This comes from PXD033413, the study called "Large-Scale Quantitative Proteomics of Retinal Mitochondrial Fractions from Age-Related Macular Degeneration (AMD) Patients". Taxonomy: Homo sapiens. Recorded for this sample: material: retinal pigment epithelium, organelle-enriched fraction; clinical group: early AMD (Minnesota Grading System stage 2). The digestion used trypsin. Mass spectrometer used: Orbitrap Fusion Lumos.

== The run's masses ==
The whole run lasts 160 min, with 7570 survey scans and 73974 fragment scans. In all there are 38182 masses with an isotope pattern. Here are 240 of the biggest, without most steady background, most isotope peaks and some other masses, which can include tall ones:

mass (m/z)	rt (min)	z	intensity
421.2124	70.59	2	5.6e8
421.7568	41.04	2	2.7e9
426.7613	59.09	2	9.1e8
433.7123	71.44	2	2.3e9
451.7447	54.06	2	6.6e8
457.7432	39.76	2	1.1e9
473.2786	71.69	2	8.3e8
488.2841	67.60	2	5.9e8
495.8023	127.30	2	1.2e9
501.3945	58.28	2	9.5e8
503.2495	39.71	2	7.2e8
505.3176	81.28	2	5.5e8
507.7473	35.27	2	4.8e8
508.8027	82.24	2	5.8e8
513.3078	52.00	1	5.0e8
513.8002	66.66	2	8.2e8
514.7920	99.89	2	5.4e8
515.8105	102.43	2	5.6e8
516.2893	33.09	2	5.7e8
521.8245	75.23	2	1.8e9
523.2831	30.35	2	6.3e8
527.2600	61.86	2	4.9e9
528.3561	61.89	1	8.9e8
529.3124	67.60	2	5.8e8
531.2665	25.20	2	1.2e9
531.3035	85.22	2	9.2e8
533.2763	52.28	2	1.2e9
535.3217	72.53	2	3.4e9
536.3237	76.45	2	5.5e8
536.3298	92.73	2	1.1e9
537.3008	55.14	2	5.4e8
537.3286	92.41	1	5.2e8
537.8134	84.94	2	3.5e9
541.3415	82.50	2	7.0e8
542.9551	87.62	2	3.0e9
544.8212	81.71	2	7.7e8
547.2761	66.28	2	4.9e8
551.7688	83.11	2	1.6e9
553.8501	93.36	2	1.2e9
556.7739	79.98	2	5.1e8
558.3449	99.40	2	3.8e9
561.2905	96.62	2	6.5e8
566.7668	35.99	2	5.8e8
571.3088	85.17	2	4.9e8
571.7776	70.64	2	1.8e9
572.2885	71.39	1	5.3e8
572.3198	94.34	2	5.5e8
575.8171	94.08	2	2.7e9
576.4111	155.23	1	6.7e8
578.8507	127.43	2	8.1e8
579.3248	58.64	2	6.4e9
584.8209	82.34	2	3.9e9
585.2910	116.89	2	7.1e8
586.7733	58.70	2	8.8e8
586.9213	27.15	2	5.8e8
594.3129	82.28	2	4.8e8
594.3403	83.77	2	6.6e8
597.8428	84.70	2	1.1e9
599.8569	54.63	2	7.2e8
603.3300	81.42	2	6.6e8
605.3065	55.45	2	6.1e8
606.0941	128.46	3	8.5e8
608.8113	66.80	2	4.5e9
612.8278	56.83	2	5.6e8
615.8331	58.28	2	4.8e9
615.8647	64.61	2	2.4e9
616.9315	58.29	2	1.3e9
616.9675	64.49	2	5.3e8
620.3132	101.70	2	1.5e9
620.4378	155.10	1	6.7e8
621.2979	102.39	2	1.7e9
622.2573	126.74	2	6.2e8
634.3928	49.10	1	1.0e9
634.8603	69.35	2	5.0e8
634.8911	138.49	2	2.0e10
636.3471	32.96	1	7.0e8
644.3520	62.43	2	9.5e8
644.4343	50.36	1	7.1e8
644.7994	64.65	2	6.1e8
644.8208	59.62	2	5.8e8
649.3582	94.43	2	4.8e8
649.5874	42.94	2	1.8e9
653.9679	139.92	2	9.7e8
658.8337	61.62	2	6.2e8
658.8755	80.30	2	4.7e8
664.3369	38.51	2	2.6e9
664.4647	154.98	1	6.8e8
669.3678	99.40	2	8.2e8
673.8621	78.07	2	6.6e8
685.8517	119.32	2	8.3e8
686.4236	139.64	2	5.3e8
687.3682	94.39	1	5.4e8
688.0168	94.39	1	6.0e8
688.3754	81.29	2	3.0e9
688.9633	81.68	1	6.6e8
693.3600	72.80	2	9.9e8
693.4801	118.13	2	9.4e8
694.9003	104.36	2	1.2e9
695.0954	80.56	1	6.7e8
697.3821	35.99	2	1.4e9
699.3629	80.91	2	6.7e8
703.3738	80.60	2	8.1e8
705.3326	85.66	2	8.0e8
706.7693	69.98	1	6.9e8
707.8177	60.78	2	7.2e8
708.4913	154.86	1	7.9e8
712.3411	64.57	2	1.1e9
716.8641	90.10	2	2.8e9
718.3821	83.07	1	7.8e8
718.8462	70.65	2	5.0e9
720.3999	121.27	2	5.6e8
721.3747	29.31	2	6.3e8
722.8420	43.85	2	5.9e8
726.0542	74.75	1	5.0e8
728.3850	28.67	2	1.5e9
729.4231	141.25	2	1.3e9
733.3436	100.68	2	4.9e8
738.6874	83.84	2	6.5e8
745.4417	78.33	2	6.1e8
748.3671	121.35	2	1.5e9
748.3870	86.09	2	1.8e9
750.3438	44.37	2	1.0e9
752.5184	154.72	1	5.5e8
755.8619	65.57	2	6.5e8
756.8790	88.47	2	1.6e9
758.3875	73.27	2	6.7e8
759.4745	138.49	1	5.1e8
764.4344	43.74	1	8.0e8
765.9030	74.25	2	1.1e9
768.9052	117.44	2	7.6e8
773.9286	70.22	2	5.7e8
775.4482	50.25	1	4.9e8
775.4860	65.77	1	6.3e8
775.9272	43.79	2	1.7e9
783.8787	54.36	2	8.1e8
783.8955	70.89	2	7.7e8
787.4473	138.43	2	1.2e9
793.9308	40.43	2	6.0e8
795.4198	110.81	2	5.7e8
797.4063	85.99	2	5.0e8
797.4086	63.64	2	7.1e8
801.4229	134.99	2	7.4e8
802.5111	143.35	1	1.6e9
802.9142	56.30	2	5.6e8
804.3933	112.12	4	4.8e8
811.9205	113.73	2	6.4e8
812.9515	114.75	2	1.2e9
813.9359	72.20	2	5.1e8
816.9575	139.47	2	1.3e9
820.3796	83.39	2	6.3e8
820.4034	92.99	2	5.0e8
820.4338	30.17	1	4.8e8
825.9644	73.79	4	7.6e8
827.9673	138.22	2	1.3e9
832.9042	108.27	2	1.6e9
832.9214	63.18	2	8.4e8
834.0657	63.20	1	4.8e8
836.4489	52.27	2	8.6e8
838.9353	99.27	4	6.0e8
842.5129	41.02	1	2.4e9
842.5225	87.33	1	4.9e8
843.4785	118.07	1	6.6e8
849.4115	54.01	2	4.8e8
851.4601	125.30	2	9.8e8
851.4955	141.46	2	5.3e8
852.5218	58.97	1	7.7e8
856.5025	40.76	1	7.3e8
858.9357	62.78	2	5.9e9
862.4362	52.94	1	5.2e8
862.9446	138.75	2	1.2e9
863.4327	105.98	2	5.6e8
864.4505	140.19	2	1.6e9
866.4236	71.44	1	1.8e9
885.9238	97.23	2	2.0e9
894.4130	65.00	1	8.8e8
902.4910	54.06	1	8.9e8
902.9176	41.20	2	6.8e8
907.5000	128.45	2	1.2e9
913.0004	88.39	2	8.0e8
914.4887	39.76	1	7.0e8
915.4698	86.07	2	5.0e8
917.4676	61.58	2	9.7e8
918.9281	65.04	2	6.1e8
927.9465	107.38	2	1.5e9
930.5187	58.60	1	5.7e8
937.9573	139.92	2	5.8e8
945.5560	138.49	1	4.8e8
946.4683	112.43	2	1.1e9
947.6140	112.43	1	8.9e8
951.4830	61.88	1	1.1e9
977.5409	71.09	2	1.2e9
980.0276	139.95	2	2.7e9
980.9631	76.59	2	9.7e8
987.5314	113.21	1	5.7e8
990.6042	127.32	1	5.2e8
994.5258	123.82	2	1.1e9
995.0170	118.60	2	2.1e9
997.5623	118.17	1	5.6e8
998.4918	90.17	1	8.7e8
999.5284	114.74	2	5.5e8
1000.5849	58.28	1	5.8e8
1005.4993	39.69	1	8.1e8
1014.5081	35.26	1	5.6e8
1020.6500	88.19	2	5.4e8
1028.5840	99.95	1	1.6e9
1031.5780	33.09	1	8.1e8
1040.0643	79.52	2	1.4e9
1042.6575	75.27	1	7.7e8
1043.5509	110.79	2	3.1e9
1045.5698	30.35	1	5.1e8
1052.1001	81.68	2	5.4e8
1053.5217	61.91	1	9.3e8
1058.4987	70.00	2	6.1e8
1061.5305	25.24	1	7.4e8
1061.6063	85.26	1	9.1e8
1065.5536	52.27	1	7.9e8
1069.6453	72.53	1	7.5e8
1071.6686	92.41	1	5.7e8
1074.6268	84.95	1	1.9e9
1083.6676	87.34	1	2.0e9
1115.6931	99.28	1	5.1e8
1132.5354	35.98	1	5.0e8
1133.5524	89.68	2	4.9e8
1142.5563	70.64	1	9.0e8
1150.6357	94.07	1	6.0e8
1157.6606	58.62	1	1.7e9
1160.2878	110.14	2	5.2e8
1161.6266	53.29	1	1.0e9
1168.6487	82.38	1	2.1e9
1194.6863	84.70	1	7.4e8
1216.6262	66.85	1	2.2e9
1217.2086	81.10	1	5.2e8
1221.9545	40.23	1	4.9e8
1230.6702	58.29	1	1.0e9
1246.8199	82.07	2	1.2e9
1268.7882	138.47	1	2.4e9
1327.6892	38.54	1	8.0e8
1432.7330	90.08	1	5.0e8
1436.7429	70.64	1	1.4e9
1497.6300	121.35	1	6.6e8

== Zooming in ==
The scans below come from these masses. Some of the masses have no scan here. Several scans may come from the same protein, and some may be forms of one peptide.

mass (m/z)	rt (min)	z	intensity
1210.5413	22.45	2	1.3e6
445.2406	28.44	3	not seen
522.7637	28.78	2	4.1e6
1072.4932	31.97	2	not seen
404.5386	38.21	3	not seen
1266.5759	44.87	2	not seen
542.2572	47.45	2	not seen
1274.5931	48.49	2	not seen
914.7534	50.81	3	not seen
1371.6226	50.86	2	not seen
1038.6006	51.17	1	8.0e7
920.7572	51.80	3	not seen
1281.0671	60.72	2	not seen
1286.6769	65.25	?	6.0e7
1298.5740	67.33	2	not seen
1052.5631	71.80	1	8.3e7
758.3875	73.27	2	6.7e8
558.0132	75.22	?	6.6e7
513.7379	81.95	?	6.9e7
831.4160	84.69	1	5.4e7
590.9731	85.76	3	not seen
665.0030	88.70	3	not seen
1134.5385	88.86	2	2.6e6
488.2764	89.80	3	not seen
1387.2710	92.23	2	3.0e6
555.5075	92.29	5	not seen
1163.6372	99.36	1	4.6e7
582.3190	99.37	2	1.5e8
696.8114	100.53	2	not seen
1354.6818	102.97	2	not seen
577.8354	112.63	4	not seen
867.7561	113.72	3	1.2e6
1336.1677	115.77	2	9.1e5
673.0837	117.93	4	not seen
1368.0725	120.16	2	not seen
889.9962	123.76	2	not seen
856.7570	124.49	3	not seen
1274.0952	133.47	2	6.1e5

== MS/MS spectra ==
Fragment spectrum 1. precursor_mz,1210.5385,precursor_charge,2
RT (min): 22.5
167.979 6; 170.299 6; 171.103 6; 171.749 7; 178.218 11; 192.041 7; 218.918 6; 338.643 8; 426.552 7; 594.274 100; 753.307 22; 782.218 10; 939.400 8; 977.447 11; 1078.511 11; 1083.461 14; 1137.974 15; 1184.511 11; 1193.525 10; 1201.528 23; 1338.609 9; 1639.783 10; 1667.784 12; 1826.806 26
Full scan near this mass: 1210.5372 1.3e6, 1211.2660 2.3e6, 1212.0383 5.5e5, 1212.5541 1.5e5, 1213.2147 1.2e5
Interpreted peaks: 753.307 y6, 939.400 y8 +SV, 1083.461 y10 +GS, 1184.511 y11 +T, 1826.806 y18, 594.274 b5, 977.447 b9, 1078.511 b10 +T, 1667.784 b17, 1639.783 a17, 1201.528 precursor-H2O++
Assignment: RGHQDPSQATGTTGSSVSC[Carbamidomethyl]TEEK (strong)

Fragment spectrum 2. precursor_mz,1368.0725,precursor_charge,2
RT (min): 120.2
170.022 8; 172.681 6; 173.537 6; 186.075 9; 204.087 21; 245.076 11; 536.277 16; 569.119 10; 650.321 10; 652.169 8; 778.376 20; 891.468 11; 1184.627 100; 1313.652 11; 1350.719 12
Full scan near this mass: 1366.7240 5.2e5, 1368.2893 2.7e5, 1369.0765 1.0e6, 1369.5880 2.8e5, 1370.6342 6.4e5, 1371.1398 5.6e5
Interpreted peaks: 536.277 y4, 650.321 y5 +N, 778.376 y6 +Q, 891.468 y7 +I, 1184.627 y10 +PPV, 1313.652 y11 +E, 245.076 b2 +ED
Assignment: EDWDEEMDGEWEPPVIQNPEYK (strong)

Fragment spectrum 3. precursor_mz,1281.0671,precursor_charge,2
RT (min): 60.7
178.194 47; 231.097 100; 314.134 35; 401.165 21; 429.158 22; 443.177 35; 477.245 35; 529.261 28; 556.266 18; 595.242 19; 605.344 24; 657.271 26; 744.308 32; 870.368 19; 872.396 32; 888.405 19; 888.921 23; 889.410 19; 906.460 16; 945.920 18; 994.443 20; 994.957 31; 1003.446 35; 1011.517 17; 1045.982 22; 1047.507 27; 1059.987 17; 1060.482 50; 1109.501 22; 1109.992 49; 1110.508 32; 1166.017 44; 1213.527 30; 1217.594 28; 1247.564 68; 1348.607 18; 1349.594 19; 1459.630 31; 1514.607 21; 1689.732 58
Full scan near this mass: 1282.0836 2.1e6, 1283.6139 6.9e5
Interpreted peaks: 231.097 y2 +PD, 443.177 y4 +PD, 556.266 y5 +I, 1047.507 y9, 1348.607 y11 +WD, 1689.732 y14 +PED, 1109.501 y19++, 657.271 b6, 744.308 b7 +S, 872.396 b8 +K, 1213.527 b11 +PED, 1514.607 b13 +WD, 1003.446 b17++, 1059.987 b18++ +I, 1166.017 b20++ +PD, 994.443 b17-H2O++, 314.134 DPT internal, 401.165 PTDS internal, 429.158 DDPT internal, 477.245 PEHI internal, 529.261 PTDSK internal
Assignment: IDDPTDSKPEDWDKPEHIPDPD (strong)

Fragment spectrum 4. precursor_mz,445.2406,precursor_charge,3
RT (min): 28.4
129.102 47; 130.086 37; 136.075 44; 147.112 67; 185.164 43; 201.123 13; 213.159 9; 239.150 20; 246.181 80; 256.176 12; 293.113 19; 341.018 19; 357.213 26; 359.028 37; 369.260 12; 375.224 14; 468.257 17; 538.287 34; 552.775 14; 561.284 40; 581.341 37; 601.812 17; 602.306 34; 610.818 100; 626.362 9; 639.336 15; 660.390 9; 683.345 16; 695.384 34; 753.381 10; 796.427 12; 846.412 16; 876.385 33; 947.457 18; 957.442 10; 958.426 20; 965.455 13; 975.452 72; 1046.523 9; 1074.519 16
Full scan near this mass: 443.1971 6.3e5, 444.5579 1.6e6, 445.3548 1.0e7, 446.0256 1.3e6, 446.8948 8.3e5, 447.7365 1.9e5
Interpreted peaks: 147.112 y1 +K, 246.181 y2 +V, 375.224 y3 +E, 538.287 y4 +Y, 639.336 y5 +T, 753.381 y6 +N, 965.455 y8 +PD, 561.284 y9++ +R, 610.818 y10++ +V, 213.159 b2 +IV, 369.260 b3 +R, 581.341 b5 +PD, 695.384 b6 +N, 796.427 b7 +T, 129.102 y1-H2O, 130.086 y1-NH3, 357.213 y3-H2O, 947.457 y8-H2O, 552.775 y9-NH3++, 601.812 y10-H2O++, 602.306 y10-NH3++, 185.164 a2, 256.176 VR internal, 293.113 YE internal, 468.257 VRPD internal, 136.075 immonium Y
Assignment: IVRPDNTYEVK (very strong)

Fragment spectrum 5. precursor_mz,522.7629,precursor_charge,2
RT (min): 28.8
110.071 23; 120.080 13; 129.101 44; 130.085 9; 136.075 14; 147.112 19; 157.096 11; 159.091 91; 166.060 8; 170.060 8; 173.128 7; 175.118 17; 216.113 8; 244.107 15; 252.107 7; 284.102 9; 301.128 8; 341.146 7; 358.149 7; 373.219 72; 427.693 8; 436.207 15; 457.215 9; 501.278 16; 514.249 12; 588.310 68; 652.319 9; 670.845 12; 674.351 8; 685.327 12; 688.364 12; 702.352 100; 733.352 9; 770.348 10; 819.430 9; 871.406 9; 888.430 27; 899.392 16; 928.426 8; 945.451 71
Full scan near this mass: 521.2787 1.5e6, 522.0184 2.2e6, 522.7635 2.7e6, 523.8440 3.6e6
Interpreted peaks: 175.118 y1 +R, 373.219 y3 +PT, 501.278 y4 +Q, 588.310 y5 +S, 702.352 y6 +N, 888.430 y7 +W, 945.451 y8 +G, 157.096 b2 +VG, 457.215 b4 +WN, 685.327 y6-NH3, 871.406 y7-NH3, 436.207 y7-NH3++, 928.426 y8-NH3, 129.101 a2, 514.249 precursor-NH3++, 216.113 GW-CO internal, 244.107 GW internal, 301.128 WN internal, 358.149 GWN internal, 159.091 immonium W
Assignment: VGWNSQPTR (very strong)

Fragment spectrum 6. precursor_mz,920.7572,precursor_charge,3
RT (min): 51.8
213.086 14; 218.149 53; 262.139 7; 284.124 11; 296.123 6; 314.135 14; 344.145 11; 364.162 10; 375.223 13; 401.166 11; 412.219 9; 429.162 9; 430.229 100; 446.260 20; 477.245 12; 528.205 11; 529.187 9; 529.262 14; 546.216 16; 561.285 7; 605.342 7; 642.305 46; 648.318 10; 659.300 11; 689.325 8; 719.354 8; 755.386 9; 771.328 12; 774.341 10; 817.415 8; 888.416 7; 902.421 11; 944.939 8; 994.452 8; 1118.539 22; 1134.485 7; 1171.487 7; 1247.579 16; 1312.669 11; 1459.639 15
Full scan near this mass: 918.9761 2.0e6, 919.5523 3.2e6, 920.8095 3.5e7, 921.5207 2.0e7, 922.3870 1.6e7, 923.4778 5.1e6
Against scan 3, the neutral mass is about 199.13 Da heavier. Moved by the same mass: scan 3's y2 to 430.229 (y4 here), y4 to 642.305 (y6 here), y5 to 755.386 (y7 here).
Interpreted peaks: 218.149 y2 +AK, 430.229 y4 +PD, 642.305 y6 +PD, 755.386 y7 +I, 1118.539 y10 +PEH, 944.939 y16++, 344.145 b3 +IDD, 412.219 y4-H2O, 994.452 b17-H2O++, 213.086 DP internal, 284.124 PDA internal, 296.123 DPT-H2O internal, 314.135 DPT internal, 364.162 PEH internal, 401.166 PTDS internal, 429.162 DDPT internal, 477.245 PEHI internal, 528.205 PEDW internal, 529.262 PTDSK internal, 689.325 PEHIPD internal, 771.328 PEDWDK internal
Assignment: IDDPTDSKPEDWDKPEHIPDPDAK (strong)

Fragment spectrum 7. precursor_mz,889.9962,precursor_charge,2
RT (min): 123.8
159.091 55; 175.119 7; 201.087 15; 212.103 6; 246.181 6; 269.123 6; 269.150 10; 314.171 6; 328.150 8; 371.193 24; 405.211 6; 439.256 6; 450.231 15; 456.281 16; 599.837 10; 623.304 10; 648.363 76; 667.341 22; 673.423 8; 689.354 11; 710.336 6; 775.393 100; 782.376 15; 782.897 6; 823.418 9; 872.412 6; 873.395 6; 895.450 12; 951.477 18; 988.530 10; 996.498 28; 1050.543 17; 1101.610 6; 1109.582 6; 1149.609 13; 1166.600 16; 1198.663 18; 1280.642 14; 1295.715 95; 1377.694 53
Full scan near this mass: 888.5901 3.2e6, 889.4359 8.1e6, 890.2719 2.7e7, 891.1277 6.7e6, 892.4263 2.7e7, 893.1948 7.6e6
Interpreted peaks: 246.181 y2 +VK, 673.423 y6, 988.530 y9 +AED, 1101.610 y10 +L, 1198.663 y11 +P, 599.837 y11++, 1295.715 y12 +P, 648.363 y12++, 201.087 b2 +AE, 314.171 b3 +L, 371.193 b4 +G, 456.281 y4-NH3, 623.304 PPLAED internal
Assignment: AELGLPPLAEDSIQVVK (very strong)
Further peaks fit a co-eluting peptide: ITWPNGLTLDYVTER, charge 2, m/z 889.46; its peaks: 175.119 y1, 405.211 y3, 667.341 y5, 895.450 y7, 996.498 y8, 1109.582 y9, 1166.600 y10, 1280.642 y11, 1377.694 y12

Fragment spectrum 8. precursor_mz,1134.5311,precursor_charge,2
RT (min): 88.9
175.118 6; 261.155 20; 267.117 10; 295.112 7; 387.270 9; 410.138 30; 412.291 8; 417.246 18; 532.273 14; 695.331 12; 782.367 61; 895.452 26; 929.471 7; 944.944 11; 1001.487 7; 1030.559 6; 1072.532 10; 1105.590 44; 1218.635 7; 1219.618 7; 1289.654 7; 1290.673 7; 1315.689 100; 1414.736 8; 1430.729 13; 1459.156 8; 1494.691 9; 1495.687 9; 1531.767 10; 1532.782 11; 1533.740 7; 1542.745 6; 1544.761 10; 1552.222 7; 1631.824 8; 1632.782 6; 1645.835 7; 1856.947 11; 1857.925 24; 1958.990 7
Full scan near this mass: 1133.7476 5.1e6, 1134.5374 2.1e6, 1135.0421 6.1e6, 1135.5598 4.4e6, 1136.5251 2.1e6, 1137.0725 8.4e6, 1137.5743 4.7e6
Interpreted peaks: 261.155 y2 +NK, 417.246 y4 +GV, 532.273 y5 +D, 695.331 y6 +Y, 782.367 y7 +S, 895.452 y8 +I, 1105.590 y10 +PI, 1219.618 y11 +N, 1430.729 y13 +NP, 1544.761 y14 +N, 295.112 b2 +MY, 410.138 b3 +D, 267.117 a2
Assignment: MYDLNSNNPNPIISYDGVNK (very strong)

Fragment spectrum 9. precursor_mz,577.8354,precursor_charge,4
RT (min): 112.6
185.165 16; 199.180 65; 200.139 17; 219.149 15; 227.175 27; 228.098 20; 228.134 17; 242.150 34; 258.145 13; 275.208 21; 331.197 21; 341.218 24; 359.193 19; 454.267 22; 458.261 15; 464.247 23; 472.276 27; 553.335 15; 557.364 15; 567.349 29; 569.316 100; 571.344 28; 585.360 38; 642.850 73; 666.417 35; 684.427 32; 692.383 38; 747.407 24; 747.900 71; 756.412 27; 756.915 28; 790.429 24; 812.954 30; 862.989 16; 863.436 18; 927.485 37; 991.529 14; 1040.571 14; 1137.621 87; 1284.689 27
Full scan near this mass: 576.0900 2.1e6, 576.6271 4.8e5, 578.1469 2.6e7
Interpreted peaks: 275.208 y2 +KK, 790.429 y7, 927.485 y8 +H, 464.247 y8++, 1040.571 y9 +L, 1137.621 y10 +P, 569.316 y10++, 1284.689 y11 +F, 642.850 y11++, 692.383 y12++ +V, 756.412 y13++ +Q, 812.954 y14++ +I, 227.175 b2 +LL, 472.276 b5 +TSG, 585.360 b6 +I, 684.427 b7 +V, 571.344 y5-NH3, 747.407 y13-H2O++, 747.900 y13-NH3++, 454.267 b5-H2O, 567.349 b6-H2O, 666.417 b7-H2O, 199.180 a2, 557.364 a6, 200.139 QV-CO internal, 228.134 QV internal, 242.150 IQ internal, 258.145 SGI internal, 341.218 VIQ internal, 359.193 LTSG internal, 756.915 y13++ isotope
Assignment: LLTSGIVIQVFPLHDSEALKK (very strong)

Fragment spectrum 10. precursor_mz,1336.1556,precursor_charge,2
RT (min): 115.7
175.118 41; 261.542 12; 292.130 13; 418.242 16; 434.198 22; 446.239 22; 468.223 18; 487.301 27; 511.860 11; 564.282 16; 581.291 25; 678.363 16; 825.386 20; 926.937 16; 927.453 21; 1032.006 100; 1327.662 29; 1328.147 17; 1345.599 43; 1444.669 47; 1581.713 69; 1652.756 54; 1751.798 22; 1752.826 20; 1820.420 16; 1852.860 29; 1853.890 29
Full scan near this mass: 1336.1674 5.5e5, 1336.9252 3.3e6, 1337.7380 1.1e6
Interpreted peaks: 175.118 y1 +R, 434.198 y4 +GSD, 825.386 y7 +MLF, 1345.599 y12, 1444.669 y13 +V, 1581.713 y14 +H, 1652.756 y15 +A, 1751.798 y16 +V, 1852.860 y17 +T, 926.937 y17++, 1032.006 y19++ +PI, 292.130 b3 +YGA, 1327.662 precursor-NH3++
Assignment: YGAFGLPITVAHVD[Dehydrated]GQTHMLFGSDR (very weak); else YGAFGLPITVAHVDGQT[Dehydrated]HMLFGSDR (very weak)
The site of the modification is ambiguous.

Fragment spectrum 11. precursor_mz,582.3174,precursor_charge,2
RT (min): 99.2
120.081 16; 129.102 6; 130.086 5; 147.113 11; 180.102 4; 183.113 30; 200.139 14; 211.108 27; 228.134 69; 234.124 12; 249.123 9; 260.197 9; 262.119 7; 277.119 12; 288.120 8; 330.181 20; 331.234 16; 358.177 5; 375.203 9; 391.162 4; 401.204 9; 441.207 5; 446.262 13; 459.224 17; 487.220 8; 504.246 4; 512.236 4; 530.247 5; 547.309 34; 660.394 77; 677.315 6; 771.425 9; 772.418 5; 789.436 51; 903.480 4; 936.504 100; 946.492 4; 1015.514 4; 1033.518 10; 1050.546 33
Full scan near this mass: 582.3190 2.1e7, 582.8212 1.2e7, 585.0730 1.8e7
Interpreted peaks: 147.113 y1 +K, 260.197 y2 +L, 331.234 y3 +A, 446.262 y4 +D, 547.309 y5 +T, 660.394 y6 +L, 789.436 y7 +E, 936.504 y8 +F, 1050.546 y9 +N, 228.134 b2 +LN, 375.203 b3 +F, 504.246 b4 +E, 129.102 y1-H2O, 130.086 y1-NH3, 771.425 y7-H2O, 1033.518 y9-NH3, 211.108 b2-NH3, 358.177 b3-NH3, 487.220 b4-NH3, 200.139 a2, 234.124 NF-CO internal, 249.123 FE-CO internal, 262.119 NF internal, 277.119 FE internal, 288.120 TDA internal, 391.162 NFE internal, 401.204 LTDA internal, 120.081 immonium F
Assignment: LNFELTDALK (very strong)

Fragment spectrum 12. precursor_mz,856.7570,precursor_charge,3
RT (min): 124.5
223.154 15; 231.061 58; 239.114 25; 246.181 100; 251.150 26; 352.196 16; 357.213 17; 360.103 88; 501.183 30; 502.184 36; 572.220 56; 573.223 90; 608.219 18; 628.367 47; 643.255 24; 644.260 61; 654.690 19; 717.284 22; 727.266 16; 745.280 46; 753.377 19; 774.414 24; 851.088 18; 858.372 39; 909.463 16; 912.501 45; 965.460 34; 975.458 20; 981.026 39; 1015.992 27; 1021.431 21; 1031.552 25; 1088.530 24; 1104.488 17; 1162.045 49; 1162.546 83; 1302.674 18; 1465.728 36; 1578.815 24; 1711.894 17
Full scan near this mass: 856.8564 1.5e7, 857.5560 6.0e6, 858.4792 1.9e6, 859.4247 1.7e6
Relative to scan 4, this peptide measures about 1234.55 Da heavier. Recurring here: that scan's y2, y6 and y8.
Interpreted peaks: 246.181 y2 +VK, 753.377 y6, 965.460 y8 +PD, 912.501 y15++, 981.026 y16++ +H, 1031.552 y17++ +T, 231.061 b2 +DD, 360.103 b3 +E, 608.219 b5 +FT, 745.280 b6 +H, 858.372 b7 +L, 1021.431 b8 +Y, 1015.992 b17++, 1162.045 b19++ +YE, 357.213 y3-H2O, 727.266 b6-H2O, 1088.530 b18-H2O++, 717.284 a6, 851.088 precursor-NH3+++, 223.154 HL-CO internal, 239.114 TH internal, 251.150 HL internal, 352.196 THL internal, 1162.546 b19++ isotope
Assignment: DDEFTHLYTLIVRPDNTYEVK (very strong)

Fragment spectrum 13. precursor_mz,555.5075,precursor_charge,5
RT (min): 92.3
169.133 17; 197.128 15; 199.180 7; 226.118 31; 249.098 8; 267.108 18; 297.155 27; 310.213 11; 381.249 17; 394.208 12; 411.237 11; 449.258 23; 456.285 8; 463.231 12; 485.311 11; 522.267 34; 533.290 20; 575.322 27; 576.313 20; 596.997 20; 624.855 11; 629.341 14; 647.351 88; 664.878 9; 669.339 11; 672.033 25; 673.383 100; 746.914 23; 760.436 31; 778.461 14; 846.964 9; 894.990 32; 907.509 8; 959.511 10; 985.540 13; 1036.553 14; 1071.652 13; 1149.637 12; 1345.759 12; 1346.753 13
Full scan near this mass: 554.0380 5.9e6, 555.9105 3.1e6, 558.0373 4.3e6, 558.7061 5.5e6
Interpreted peaks: 485.311 y4, 778.461 y6 +HR, 907.509 y7 +E, 1036.553 y8 +E, 1149.637 y9 +L, 575.322 y9++, 624.855 y10++ +V, 1345.759 y11 +P, 673.383 y11++, 449.258 y11+++, 746.914 y12++ +F, 894.990 y15++ +PAQ, 596.997 y15+++, 672.033 y18+++ +PGA, 267.108 b2 +EH, 463.231 b4 +PV, 576.313 b5 +L, 647.351 b6 +A, 760.436 b7 +L, 985.540 b10 +PGA, 249.098 b2-H2O, 629.341 b6-H2O, 169.133 PV-CO internal, 197.128 PV internal, 226.118 PGA internal, 297.155 PAQ internal, 310.213 PVL internal, 381.249 PVLA internal, 394.208 PGAPA internal, 522.267 PGAPAQ internal, 1346.753 y11 isotope
Assignment: EHPVLALPGAPAQFPVLEEHRPLQK (very strong)

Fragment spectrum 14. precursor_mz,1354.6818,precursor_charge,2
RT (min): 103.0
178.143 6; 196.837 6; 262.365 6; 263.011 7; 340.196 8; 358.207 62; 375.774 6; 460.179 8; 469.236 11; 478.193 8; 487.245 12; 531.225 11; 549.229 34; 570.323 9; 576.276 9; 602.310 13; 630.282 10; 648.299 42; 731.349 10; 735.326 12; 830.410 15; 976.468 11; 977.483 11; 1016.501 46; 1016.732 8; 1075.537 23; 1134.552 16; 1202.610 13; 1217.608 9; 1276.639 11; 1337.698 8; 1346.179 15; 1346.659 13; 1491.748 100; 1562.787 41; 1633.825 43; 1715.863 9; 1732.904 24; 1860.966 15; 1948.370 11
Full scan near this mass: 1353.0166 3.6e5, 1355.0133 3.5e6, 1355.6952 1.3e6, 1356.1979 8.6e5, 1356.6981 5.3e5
Interpreted peaks: 358.207 y3 +PNK, 487.245 y4 +E, 1016.501 y9, 1491.748 y13, 1562.787 y14 +A, 1633.825 y15 +A, 1732.904 y16 +V, 1860.966 y17 +Q, 478.193 b5, 549.229 b6 +A, 648.299 b7 +V, 735.326 b8 +S, 976.468 b10 +LQ, 1075.537 b11 +V, 1217.608 b13 +AA, 340.196 y3-H2O, 469.236 y4-H2O, 1715.863 y16-NH3, 460.179 b5-H2O, 531.225 b6-H2O, 630.282 b7-H2O, 830.410 b9-H2O, 1346.179 precursor-NH3++
Assignment: DFGSAAVSLQVAAPYSKPSMTLEPNK (strong)

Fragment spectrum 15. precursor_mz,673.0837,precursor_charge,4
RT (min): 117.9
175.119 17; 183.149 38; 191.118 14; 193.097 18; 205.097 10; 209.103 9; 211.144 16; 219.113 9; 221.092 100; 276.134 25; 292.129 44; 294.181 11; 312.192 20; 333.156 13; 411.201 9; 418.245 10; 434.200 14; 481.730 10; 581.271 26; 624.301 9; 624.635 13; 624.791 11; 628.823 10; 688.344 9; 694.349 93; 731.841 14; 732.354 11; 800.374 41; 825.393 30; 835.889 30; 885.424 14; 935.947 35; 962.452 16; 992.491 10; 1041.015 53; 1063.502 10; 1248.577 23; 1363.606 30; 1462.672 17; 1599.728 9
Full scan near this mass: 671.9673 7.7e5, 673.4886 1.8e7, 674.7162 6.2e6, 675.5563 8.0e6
Interpreted peaks: 175.119 y1 +R, 434.200 y4 +GSD, 581.271 y5 +F, 694.349 y6 +L, 825.393 y7 +M, 962.452 y8 +H, 481.730 y8++, 1063.502 y9 +T, 1248.577 y11 +GQ, 624.791 y11++, 1363.606 y12 +D, 1462.672 y13 +V, 731.841 y13++, 1599.728 y14 +H, 800.374 y14++, 835.889 y15++ +A, 885.424 y16++ +V, 935.947 y17++ +T, 624.301 y17+++, 992.491 y18++ +I, 1041.015 y19++ +P, 221.092 b2 +YG, 292.129 b3 +A, 688.344 b7-H2O, 193.097 a2, 183.149 LP-CO internal, 191.118 AF-CO internal, 205.097 FG internal, 209.103 AH internal, 211.144 LP internal, 219.113 AF internal, 276.134 GAF internal, 294.181 PIT-H2O internal, 312.192 PIT internal, 333.156 GAFG internal, 624.635 y17+++ isotope
Assignment: YGAFGLPITVAHVDGQTHMLFGSDR (very strong)

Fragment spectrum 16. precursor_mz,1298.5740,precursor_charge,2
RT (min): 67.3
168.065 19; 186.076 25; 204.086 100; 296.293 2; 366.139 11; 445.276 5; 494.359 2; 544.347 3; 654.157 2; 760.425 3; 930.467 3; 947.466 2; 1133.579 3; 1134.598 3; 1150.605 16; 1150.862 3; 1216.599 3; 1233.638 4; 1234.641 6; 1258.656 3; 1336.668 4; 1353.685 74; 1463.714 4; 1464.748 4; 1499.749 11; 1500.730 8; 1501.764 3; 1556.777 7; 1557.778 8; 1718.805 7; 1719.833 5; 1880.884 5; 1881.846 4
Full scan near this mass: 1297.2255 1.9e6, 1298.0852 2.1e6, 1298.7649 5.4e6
Interpreted peaks: 445.276 y4, 544.347 y5 +V, 760.425 y7 +SE, 947.466 b8, 930.467 b8-NH3, 168.065 HexNAc-2H2O, 186.076 HexNAc-H2O, 204.086 HexNAc, 366.139 HexHexNAc, 1150.605 Y0, 1353.685 Y1, 1499.749 Y1+Fuc, 1556.777 Y2, 1718.805 Y3, 1880.884 Y4, 1557.778 Y2 isotope
Assignment: YN[Glycan:HexNAc4Hex3Fuc1]LSEVLQGK selected as M+1 (strong)

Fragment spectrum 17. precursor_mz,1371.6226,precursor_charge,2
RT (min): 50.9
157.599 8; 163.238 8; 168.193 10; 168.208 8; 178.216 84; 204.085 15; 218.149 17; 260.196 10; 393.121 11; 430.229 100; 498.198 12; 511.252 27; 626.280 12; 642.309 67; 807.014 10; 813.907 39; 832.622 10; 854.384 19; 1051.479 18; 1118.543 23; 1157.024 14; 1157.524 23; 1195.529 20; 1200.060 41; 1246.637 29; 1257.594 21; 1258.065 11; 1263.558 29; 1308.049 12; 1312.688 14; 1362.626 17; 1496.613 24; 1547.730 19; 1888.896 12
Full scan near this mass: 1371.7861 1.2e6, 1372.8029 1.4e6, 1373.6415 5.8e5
Interpreted peaks: 218.149 y2 +AK, 430.229 y4 +PD, 642.309 y6 +PD, 1118.543 y10, 1246.637 y11 +K, 1547.730 y13 +WD, 1888.896 y16 +PED, 1200.060 y21++, 1257.594 y22++ +D, 854.384 b8, 1195.529 b11 +PED, 1496.613 b13 +WD, 1157.024 b20++, 1362.626 precursor-H2O++, 511.252 PTD[Dehydrated]SK internal, 1157.524 b20++ isotope
Assignment: IDDPTD[Dehydrated]SKPEDWDKPEHIPDPDAK (very weak); else IDDPT[Dehydrated]DSKPEDWDKPEHIPDPDAK (very weak); else IDDPTDS[Dehydrated]KPEDWDKPEHIPDPDAK (very weak)
The site of the modification is ambiguous.

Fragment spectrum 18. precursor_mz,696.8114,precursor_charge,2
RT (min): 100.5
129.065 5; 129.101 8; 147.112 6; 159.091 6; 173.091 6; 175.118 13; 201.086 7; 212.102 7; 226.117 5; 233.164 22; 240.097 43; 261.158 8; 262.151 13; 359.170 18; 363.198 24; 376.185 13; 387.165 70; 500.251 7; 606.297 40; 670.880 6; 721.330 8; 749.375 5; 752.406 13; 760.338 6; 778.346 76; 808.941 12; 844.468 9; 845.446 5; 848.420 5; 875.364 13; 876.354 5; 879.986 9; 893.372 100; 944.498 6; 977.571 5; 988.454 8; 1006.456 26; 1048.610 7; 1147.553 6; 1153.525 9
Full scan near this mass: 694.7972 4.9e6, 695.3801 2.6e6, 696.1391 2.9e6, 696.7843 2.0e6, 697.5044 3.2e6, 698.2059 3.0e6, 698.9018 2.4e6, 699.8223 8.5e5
Interpreted peaks: 175.118 y1 +R, 262.151 y2 +S, 363.198 y3 +T, 606.297 y5 +GW, 721.330 y6 +D, 778.346 y7 +G, 893.372 y8 +D, 1006.456 y9 +L, 1153.525 y10 +F, 240.097 b2 +[Glu->pyro-Glu]-EQ, 387.165 b3 +F, 500.251 b4 +L, 760.338 y7-H2O, 875.364 y8-H2O, 876.354 y8-NH3, 988.454 y9-H2O, 212.102 a2, 359.170 a3, 233.164 FL-CO internal, 261.158 FL internal, 376.185 FLD internal, 159.091 immonium W
Assignment: [Glu->pyro-Glu]-EQFLDGDGWTSR (moderate)

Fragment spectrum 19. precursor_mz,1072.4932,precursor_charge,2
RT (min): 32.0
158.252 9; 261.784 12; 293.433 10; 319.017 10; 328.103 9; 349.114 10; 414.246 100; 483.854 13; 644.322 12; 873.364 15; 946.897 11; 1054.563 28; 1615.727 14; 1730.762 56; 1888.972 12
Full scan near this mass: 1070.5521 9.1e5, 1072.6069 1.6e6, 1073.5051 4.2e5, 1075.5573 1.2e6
Interpreted peaks: 414.246 y4, 1615.727 b17, 1730.762 b18 +D
Assignment: [Acetyl]-ATTGTPTADRGDAAATDDPAAR (weak)

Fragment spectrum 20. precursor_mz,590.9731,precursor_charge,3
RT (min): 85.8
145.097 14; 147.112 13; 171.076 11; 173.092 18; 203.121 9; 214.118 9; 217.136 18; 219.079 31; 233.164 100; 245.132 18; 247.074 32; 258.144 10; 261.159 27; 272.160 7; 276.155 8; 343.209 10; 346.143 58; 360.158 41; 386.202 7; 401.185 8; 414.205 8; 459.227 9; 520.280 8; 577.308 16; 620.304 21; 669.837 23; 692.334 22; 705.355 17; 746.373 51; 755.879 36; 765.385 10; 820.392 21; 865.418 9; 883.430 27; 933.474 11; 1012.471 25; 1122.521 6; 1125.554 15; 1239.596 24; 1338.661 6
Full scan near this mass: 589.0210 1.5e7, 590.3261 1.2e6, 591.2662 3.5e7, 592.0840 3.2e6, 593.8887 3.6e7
Interpreted peaks: 147.112 y1 +K, 276.155 y2 +E, 520.280 y4 +ML, 746.373 y6 +PE, 883.430 y7 +H, 1012.471 y8 +E, 1125.554 y9 +L, 1239.596 y10 +N, 620.304 y10++, 1338.661 y11 +V, 669.837 y11++, 705.355 y12++ +A, 755.879 y13++ +T, 261.159 b2 +FL, 258.144 y2-H2O, 865.418 y7-H2O, 233.164 a2, 145.097 TA-CO internal, 173.092 TA internal, 214.118 VN internal, 217.136 ML-CO internal, 245.132 ML internal, 272.160 TAV internal, 386.202 TAVN internal
Assignment: FLTAVNLEHPEMLEK (very strong)

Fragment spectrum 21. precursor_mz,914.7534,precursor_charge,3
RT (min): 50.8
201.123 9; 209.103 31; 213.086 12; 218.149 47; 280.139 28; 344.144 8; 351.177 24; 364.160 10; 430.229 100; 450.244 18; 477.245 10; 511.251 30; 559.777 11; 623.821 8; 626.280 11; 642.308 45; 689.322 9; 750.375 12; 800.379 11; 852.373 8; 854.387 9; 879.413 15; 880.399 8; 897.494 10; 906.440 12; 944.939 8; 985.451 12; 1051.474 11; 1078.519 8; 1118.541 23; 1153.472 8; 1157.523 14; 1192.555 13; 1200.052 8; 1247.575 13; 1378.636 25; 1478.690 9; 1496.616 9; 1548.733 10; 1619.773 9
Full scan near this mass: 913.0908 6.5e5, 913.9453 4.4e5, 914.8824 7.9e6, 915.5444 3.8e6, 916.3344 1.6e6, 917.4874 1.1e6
Interpreted peaks: 218.149 y2 +AK, 430.229 y4 +PD, 642.308 y6 +PD, 511.251 y9++ +EHI, 1118.541 y10 +P, 559.777 y10++, 623.821 y11++ +K, 944.939 y16++, 1200.052 y21++, 800.379 y21+++, 344.144 b3 +IDD, 854.387 b8, 1496.616 b13, 852.373 b15-H2O++, 201.123 a2, 213.086 DP internal, 364.160 PEH internal, 477.245 PEHI internal, 689.322 PEHIPD internal
Assignment: IDDPTD[Dehydrated]SKPEDWDKPEHIPDPDAK (very weak); else IDDPT[Dehydrated]DSKPEDWDKPEHIPDPDAK (very weak); else IDDPTDS[Dehydrated]KPEDWDKPEHIPDPDAK (very weak)
The site of the modification is ambiguous.

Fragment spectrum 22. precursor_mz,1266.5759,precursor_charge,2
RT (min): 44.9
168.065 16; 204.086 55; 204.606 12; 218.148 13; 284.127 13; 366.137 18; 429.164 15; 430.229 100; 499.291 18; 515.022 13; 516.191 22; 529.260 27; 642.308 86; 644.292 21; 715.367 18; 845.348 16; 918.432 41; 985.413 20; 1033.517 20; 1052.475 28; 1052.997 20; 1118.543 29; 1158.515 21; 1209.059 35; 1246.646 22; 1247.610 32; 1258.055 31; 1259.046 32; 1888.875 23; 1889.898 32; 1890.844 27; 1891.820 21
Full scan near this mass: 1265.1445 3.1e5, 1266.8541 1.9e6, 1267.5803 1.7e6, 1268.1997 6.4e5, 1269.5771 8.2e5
Compared with scan 6, the neutral mass is about 228.11 Da lighter. Recurring here: scan 6's y2, y4, y6 and y10.
Interpreted peaks: 218.148 y2 +AK, 430.229 y4 +PD, 642.308 y6 +PD, 1118.543 y10, 1246.646 y11 +K, 1888.875 y16, 1209.059 y21++, 429.164 b4, 516.191 b5 +S, 644.292 b6 +K, 985.413 b9 +PED, 1890.844 b16, 1258.055 precursor-NH3++, 529.260 PTDSK internal
Assignment: DPTDSKPEDWDKPEHIPDPDAK (strong)

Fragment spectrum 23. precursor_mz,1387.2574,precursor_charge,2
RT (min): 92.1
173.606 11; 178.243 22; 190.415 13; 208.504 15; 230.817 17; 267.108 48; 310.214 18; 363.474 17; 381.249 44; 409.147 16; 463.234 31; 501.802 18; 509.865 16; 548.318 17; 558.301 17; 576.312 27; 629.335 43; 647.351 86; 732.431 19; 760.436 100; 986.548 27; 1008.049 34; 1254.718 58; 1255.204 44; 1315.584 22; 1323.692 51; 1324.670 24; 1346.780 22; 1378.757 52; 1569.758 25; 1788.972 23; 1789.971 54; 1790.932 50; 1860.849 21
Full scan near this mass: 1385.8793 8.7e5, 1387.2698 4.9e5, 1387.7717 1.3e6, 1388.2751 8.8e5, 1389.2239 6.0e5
The same neutral mass as scan 13, at another charge and at about the same time. Recurring here: scan 13's b2, b4, b5, b6 and b7.
Interpreted peaks: 1788.972 y15, 267.108 b2 +EH, 463.234 b4 +PV, 576.312 b5 +L, 647.351 b6 +A, 760.436 b7 +L, 558.301 b5-H2O, 629.335 b6-H2O, 548.318 a5, 1378.757 precursor-NH3++, 310.214 PVL internal, 381.249 PVLA internal
Assignment: EHPVLALPGAPAQFPVLEEHRPLQK (strong)

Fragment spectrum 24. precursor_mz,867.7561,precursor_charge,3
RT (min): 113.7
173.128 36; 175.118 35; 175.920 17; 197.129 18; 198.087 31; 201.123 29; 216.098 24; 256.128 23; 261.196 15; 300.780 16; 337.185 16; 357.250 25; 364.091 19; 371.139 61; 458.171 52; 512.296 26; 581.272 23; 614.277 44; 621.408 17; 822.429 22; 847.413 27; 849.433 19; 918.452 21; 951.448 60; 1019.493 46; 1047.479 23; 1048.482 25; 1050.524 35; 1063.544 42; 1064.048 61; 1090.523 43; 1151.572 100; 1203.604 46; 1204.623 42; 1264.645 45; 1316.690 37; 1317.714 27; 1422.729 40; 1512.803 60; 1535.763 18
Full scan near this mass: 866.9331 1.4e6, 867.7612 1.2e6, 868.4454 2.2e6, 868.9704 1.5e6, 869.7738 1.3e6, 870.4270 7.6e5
Interpreted peaks: 175.118 y1 +R, 512.296 y4 +HTV, 847.413 y7 +GYD, 918.452 y8 +A, 1019.493 y9 +T, 1090.523 y10 +A, 1203.604 y11 +L, 1316.690 y12 +I, 1512.803 y14 +PV, 1063.544 y21++, 849.433 y16-NH3++, 371.139 b3-H2O, 458.171 b4-H2O, 256.128 PGT internal, 1064.048 y21++ isotope
Assignment: [Acetyl]-MNTSPGTVGSDPVILATAGYDHTVR (strong)
Further peaks fit a co-eluting peptide: SILGTLTVEQIYQDR, charge 2, m/z 868.46; its peaks: 201.123 b2, 951.448 y7, 1050.524 y8, 1151.572 y9, 1264.645 y10

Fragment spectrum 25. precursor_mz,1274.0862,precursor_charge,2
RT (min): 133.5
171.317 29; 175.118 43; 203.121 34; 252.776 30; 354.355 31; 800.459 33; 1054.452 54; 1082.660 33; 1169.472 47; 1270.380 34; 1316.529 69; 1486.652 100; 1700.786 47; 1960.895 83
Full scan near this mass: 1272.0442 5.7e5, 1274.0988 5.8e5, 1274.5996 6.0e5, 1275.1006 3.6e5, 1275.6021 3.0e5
Interpreted peaks: 175.118 y1 +R, 1054.452 y9, 1169.472 y10 +D, 1316.529 y11 +F, 1486.652 y13 +GL, 1700.786 y15 +TL, 1960.895 y17 +PY, 203.121 a2
Assignment: VMIGGEPYTLGLFDTAGQEDYDR (strong)

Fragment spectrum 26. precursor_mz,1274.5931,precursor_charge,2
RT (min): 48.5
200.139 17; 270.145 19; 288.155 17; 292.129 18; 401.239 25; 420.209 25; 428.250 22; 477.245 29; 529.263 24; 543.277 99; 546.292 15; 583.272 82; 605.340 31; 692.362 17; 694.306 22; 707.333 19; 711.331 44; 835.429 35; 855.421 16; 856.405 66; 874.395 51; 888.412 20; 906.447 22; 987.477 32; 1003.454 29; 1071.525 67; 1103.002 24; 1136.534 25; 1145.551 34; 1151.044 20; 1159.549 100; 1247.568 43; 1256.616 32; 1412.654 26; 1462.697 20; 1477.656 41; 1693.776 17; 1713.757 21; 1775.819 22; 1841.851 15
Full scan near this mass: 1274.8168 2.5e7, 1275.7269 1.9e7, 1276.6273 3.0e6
Interpreted peaks: 707.333 y6, 835.429 y7 +K, 1136.534 y9 +WD, 1477.656 y12 +PED, 1003.454 y17++, 200.139 b2 +AK, 428.250 b4 +ID, 543.277 b5 +D, 856.405 b8 +PTD, 1071.525 b10 +SK, 1412.654 b13 +PED, 1713.757 b15 +WD, 1841.851 b16 +K, 1103.002 b19++ +PEH, 1159.549 b20++ +I, 1151.044 b20-NH3++, 477.245 PEHI internal, 529.263 PTDSK internal
Assignment: AKIDDPTDSKPEDWDKPEHIPD (strong)

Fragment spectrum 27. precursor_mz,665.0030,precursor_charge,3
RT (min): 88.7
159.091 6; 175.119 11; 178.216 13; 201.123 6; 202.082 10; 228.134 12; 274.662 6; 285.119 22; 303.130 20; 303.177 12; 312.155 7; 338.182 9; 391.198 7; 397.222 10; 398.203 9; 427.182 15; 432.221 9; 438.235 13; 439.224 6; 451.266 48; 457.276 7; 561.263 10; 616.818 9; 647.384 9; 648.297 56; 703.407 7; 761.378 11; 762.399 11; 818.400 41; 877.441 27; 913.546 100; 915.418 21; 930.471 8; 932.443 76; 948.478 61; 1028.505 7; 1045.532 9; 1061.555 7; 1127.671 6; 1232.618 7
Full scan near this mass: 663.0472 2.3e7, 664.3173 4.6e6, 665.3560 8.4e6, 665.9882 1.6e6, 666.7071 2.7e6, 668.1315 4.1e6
Interpreted peaks: 175.119 y1 +R, 303.177 y2 +Q, 432.221 y3 +E, 561.263 y4 +E, 648.297 y5 +S, 761.378 y6 +L, 818.400 y7 +G, 932.443 y8 +N, 1045.532 y9 +I, 338.182 b3 +HSL, 451.266 b4 +L, 274.662 b5++ +P, 647.384 b6 +V, 877.441 b8 +DD, 439.224 b8++, 948.478 b9 +A, 1061.555 b10 +I, 1232.618 b12 +NG, 616.818 b12++, 915.418 y8-NH3, 1028.505 y9-NH3, 930.471 b9-H2O, 201.123 SL internal, 228.134 IN internal, 312.155 PVD internal, 427.182 PVDD internal
Assignment: HSLLPVDDAINGLSEEQR (very strong)

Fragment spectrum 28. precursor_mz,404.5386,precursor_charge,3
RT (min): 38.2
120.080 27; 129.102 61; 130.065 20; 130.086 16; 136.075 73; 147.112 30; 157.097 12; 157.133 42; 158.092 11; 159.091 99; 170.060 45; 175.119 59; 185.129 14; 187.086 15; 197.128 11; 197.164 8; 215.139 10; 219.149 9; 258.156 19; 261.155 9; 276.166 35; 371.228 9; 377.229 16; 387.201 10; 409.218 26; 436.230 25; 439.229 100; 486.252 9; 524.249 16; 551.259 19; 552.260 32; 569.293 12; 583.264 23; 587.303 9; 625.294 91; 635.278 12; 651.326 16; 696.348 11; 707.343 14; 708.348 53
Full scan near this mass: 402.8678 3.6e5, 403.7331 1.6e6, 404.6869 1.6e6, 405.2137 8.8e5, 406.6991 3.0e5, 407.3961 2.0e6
Interpreted peaks: 175.119 y1 +R, 276.166 y2 +T, 439.229 y3 +Y, 371.228 b3 +KLE, 486.252 b4 +D, 587.303 b5 +T, 158.092 y1-NH3, 258.156 y2-H2O, 708.348 y5-H2O, 569.293 b5-H2O, 136.075 immonium Y, 159.091 immonium W
Assignment: KLEDTWYTR (very strong)

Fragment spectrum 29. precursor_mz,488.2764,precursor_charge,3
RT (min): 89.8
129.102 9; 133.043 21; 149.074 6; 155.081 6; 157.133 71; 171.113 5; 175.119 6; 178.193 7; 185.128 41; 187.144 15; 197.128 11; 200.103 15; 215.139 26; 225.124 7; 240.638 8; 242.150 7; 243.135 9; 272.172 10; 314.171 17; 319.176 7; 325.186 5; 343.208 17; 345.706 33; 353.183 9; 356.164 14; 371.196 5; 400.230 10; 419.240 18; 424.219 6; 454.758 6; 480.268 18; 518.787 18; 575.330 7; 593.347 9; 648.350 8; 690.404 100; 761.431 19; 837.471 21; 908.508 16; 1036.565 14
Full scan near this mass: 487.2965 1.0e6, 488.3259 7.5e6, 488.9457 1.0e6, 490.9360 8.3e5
Interpreted peaks: 175.119 y1 +R, 272.172 y2 +P, 343.208 y3 +A, 480.268 y4 +H, 240.638 y4++, 593.347 y5 +L, 690.404 y6 +P, 345.706 y6++, 837.471 y7 +F, 419.240 y7++, 908.508 y8 +A, 454.758 y8++, 1036.565 y10 +GA, 518.787 y10++, 575.330 y11++ +L, 185.128 b2 +AL, 314.171 b3 +E, 157.133 a2, 171.113 LG internal, 200.103 GAA internal, 215.139 LE-CO internal, 225.124 LE-H2O internal, 242.150 LGA internal, 243.135 LE internal
Assignment: ALELGAAFPLHAPR (very strong)

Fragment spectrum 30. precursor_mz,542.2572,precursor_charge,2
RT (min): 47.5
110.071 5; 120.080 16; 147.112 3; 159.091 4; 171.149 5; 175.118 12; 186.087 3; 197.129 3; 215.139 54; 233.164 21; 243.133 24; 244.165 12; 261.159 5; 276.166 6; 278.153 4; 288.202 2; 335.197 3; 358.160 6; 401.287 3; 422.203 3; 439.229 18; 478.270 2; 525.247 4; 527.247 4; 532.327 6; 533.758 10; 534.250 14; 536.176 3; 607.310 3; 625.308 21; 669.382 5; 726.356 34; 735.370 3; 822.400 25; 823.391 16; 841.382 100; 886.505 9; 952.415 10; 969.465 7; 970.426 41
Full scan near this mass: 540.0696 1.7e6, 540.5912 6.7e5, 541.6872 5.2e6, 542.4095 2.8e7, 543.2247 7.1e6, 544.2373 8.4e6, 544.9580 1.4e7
Against scan 28, this peptide measures about 128.09 Da lighter. The peaks in common include scan 28's y1, y2 and y3. Shifted by that mass: that scan's b3 to 243.133 (b2 here), b4 to 358.160 (b3 here).
Interpreted peaks: 175.118 y1 +R, 276.166 y2 +T, 439.229 y3 +Y, 625.308 y4 +W, 726.356 y5 +T, 841.382 y6 +D, 970.426 y7 +E, 243.133 b2 +LE, 358.160 b3 +D, 422.203 y3-NH3, 952.415 y7-H2O, 215.139 a2, 159.091 immonium W
Assignment: LEDTWYTR (very strong)
Further peaks fit a co-eluting peptide: LFSQETVMK, charge 2, m/z 541.78; its peaks: 147.112 y1, 261.159 b2, 278.153 y2, 478.270 y4, 607.310 y5, 735.370 y6, 822.400 y7, 969.465 y8

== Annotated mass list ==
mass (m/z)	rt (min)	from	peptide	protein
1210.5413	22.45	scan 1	RGHQDPSQATGTTGSSVSC[Carbamidomethyl]TEEK	FAM210B
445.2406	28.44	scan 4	IVRPDNTYEVK	CALR
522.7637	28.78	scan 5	VGWNSQPTR	ACAD8
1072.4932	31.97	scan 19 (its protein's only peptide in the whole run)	[Acetyl]-ATTGTPTADRGDAAATDDPAAR (uncertain)	DPP9, if the peptide is right (rests on one peptide)
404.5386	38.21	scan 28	KLEDTWYTR	ANO10
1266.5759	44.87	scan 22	DPTDSKPEDWDKPEHIPDPDAK	CALR
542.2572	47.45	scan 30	LEDTWYTR	ANO10
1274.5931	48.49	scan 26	AKIDDPTDSKPEDWDKPEHIPD	CALR
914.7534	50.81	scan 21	IDDPTD[Dehydrated]SKPEDWDKPEHIPDPDAK (only a guess)	CALR, if the peptide is right
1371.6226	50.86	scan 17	IDDPTD[Dehydrated]SKPEDWDKPEHIPDPDAK (only a guess)	CALR, if the peptide is right
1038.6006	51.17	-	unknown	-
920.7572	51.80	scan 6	IDDPTDSKPEDWDKPEHIPDPDAK	CALR
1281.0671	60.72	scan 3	IDDPTDSKPEDWDKPEHIPDPD	CALR
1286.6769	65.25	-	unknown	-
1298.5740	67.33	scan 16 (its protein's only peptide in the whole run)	YN[Glycan:HexNAc4Hex3Fuc1]LSEVLQGK selected as M+1	ASPH (or a close relative) (rests on one peptide)
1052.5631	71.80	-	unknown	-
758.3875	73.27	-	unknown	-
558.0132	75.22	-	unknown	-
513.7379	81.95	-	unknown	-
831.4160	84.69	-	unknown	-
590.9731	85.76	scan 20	FLTAVNLEHPEMLEK	GSTK1
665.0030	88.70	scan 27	HSLLPVDDAINGLSEEQR	IVD
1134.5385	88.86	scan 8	MYDLNSNNPNPIISYDGVNK	MLST8
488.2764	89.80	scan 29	ALELGAAFPLHAPR	RGS9BP
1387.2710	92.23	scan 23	EHPVLALPGAPAQFPVLEEHRPLQK	POFUT1
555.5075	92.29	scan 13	EHPVLALPGAPAQFPVLEEHRPLQK	POFUT1
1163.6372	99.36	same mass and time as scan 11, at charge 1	LNFELTDALK	CPT2
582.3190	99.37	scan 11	LNFELTDALK	CPT2
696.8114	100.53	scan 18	[Glu->pyro-Glu]-EQFLDGDGWTSR (uncertain)	CALR, if the peptide is right
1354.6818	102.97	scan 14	DFGSAAVSLQVAAPYSKPSMTLEPNK	CD276
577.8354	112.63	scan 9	LLTSGIVIQVFPLHDSEALKK	ANO10
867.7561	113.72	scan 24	[Acetyl]-MNTSPGTVGSDPVILATAGYDHTVR	MLST8
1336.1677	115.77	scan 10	YGAFGLPITVAHVD[Dehydrated]GQTHMLFGSDR (only a guess)	GSTK1, if the peptide is right
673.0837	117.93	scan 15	YGAFGLPITVAHVDGQTHMLFGSDR	GSTK1
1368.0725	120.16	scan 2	EDWDEEMDGEWEPPVIQNPEYK	CALR
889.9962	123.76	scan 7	AELGLPPLAEDSIQVVK	STRIP2
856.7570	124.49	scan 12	DDEFTHLYTLIVRPDNTYEVK	CALR
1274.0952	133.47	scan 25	VMIGGEPYTLGLFDTAGQEDYDR	CDC42

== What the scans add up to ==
- Scans 2, 3, 4, 6, 12, 22 and 26: 7 peptides of Calreticulin (CALR, P27797). These scans cover residues 165-185, 223-248 and 251-272 of its 417 residues. Scans 17, 18 and 21 may belong here too.
- Scans 8 and 24: 2 peptides of Target of rapamycin complex subunit LST8 (MLST8, Q9BVC4). These scans cover residues 1-25 and 67-86 of its 326 residues.
- Scans 9, 28 and 30: 3 peptides of Anoctamin-10 (ANO10, Q9NW15). These scans cover residues 161-189 of its 660 residues.
- Scans 15 and 20: 2 peptides of Glutathione S-transferase kappa 1 (GSTK1, Q9Y2Q3). These scans cover residues 102-116 and 178-202 of its 226 residues. Scan 10 may belong here too.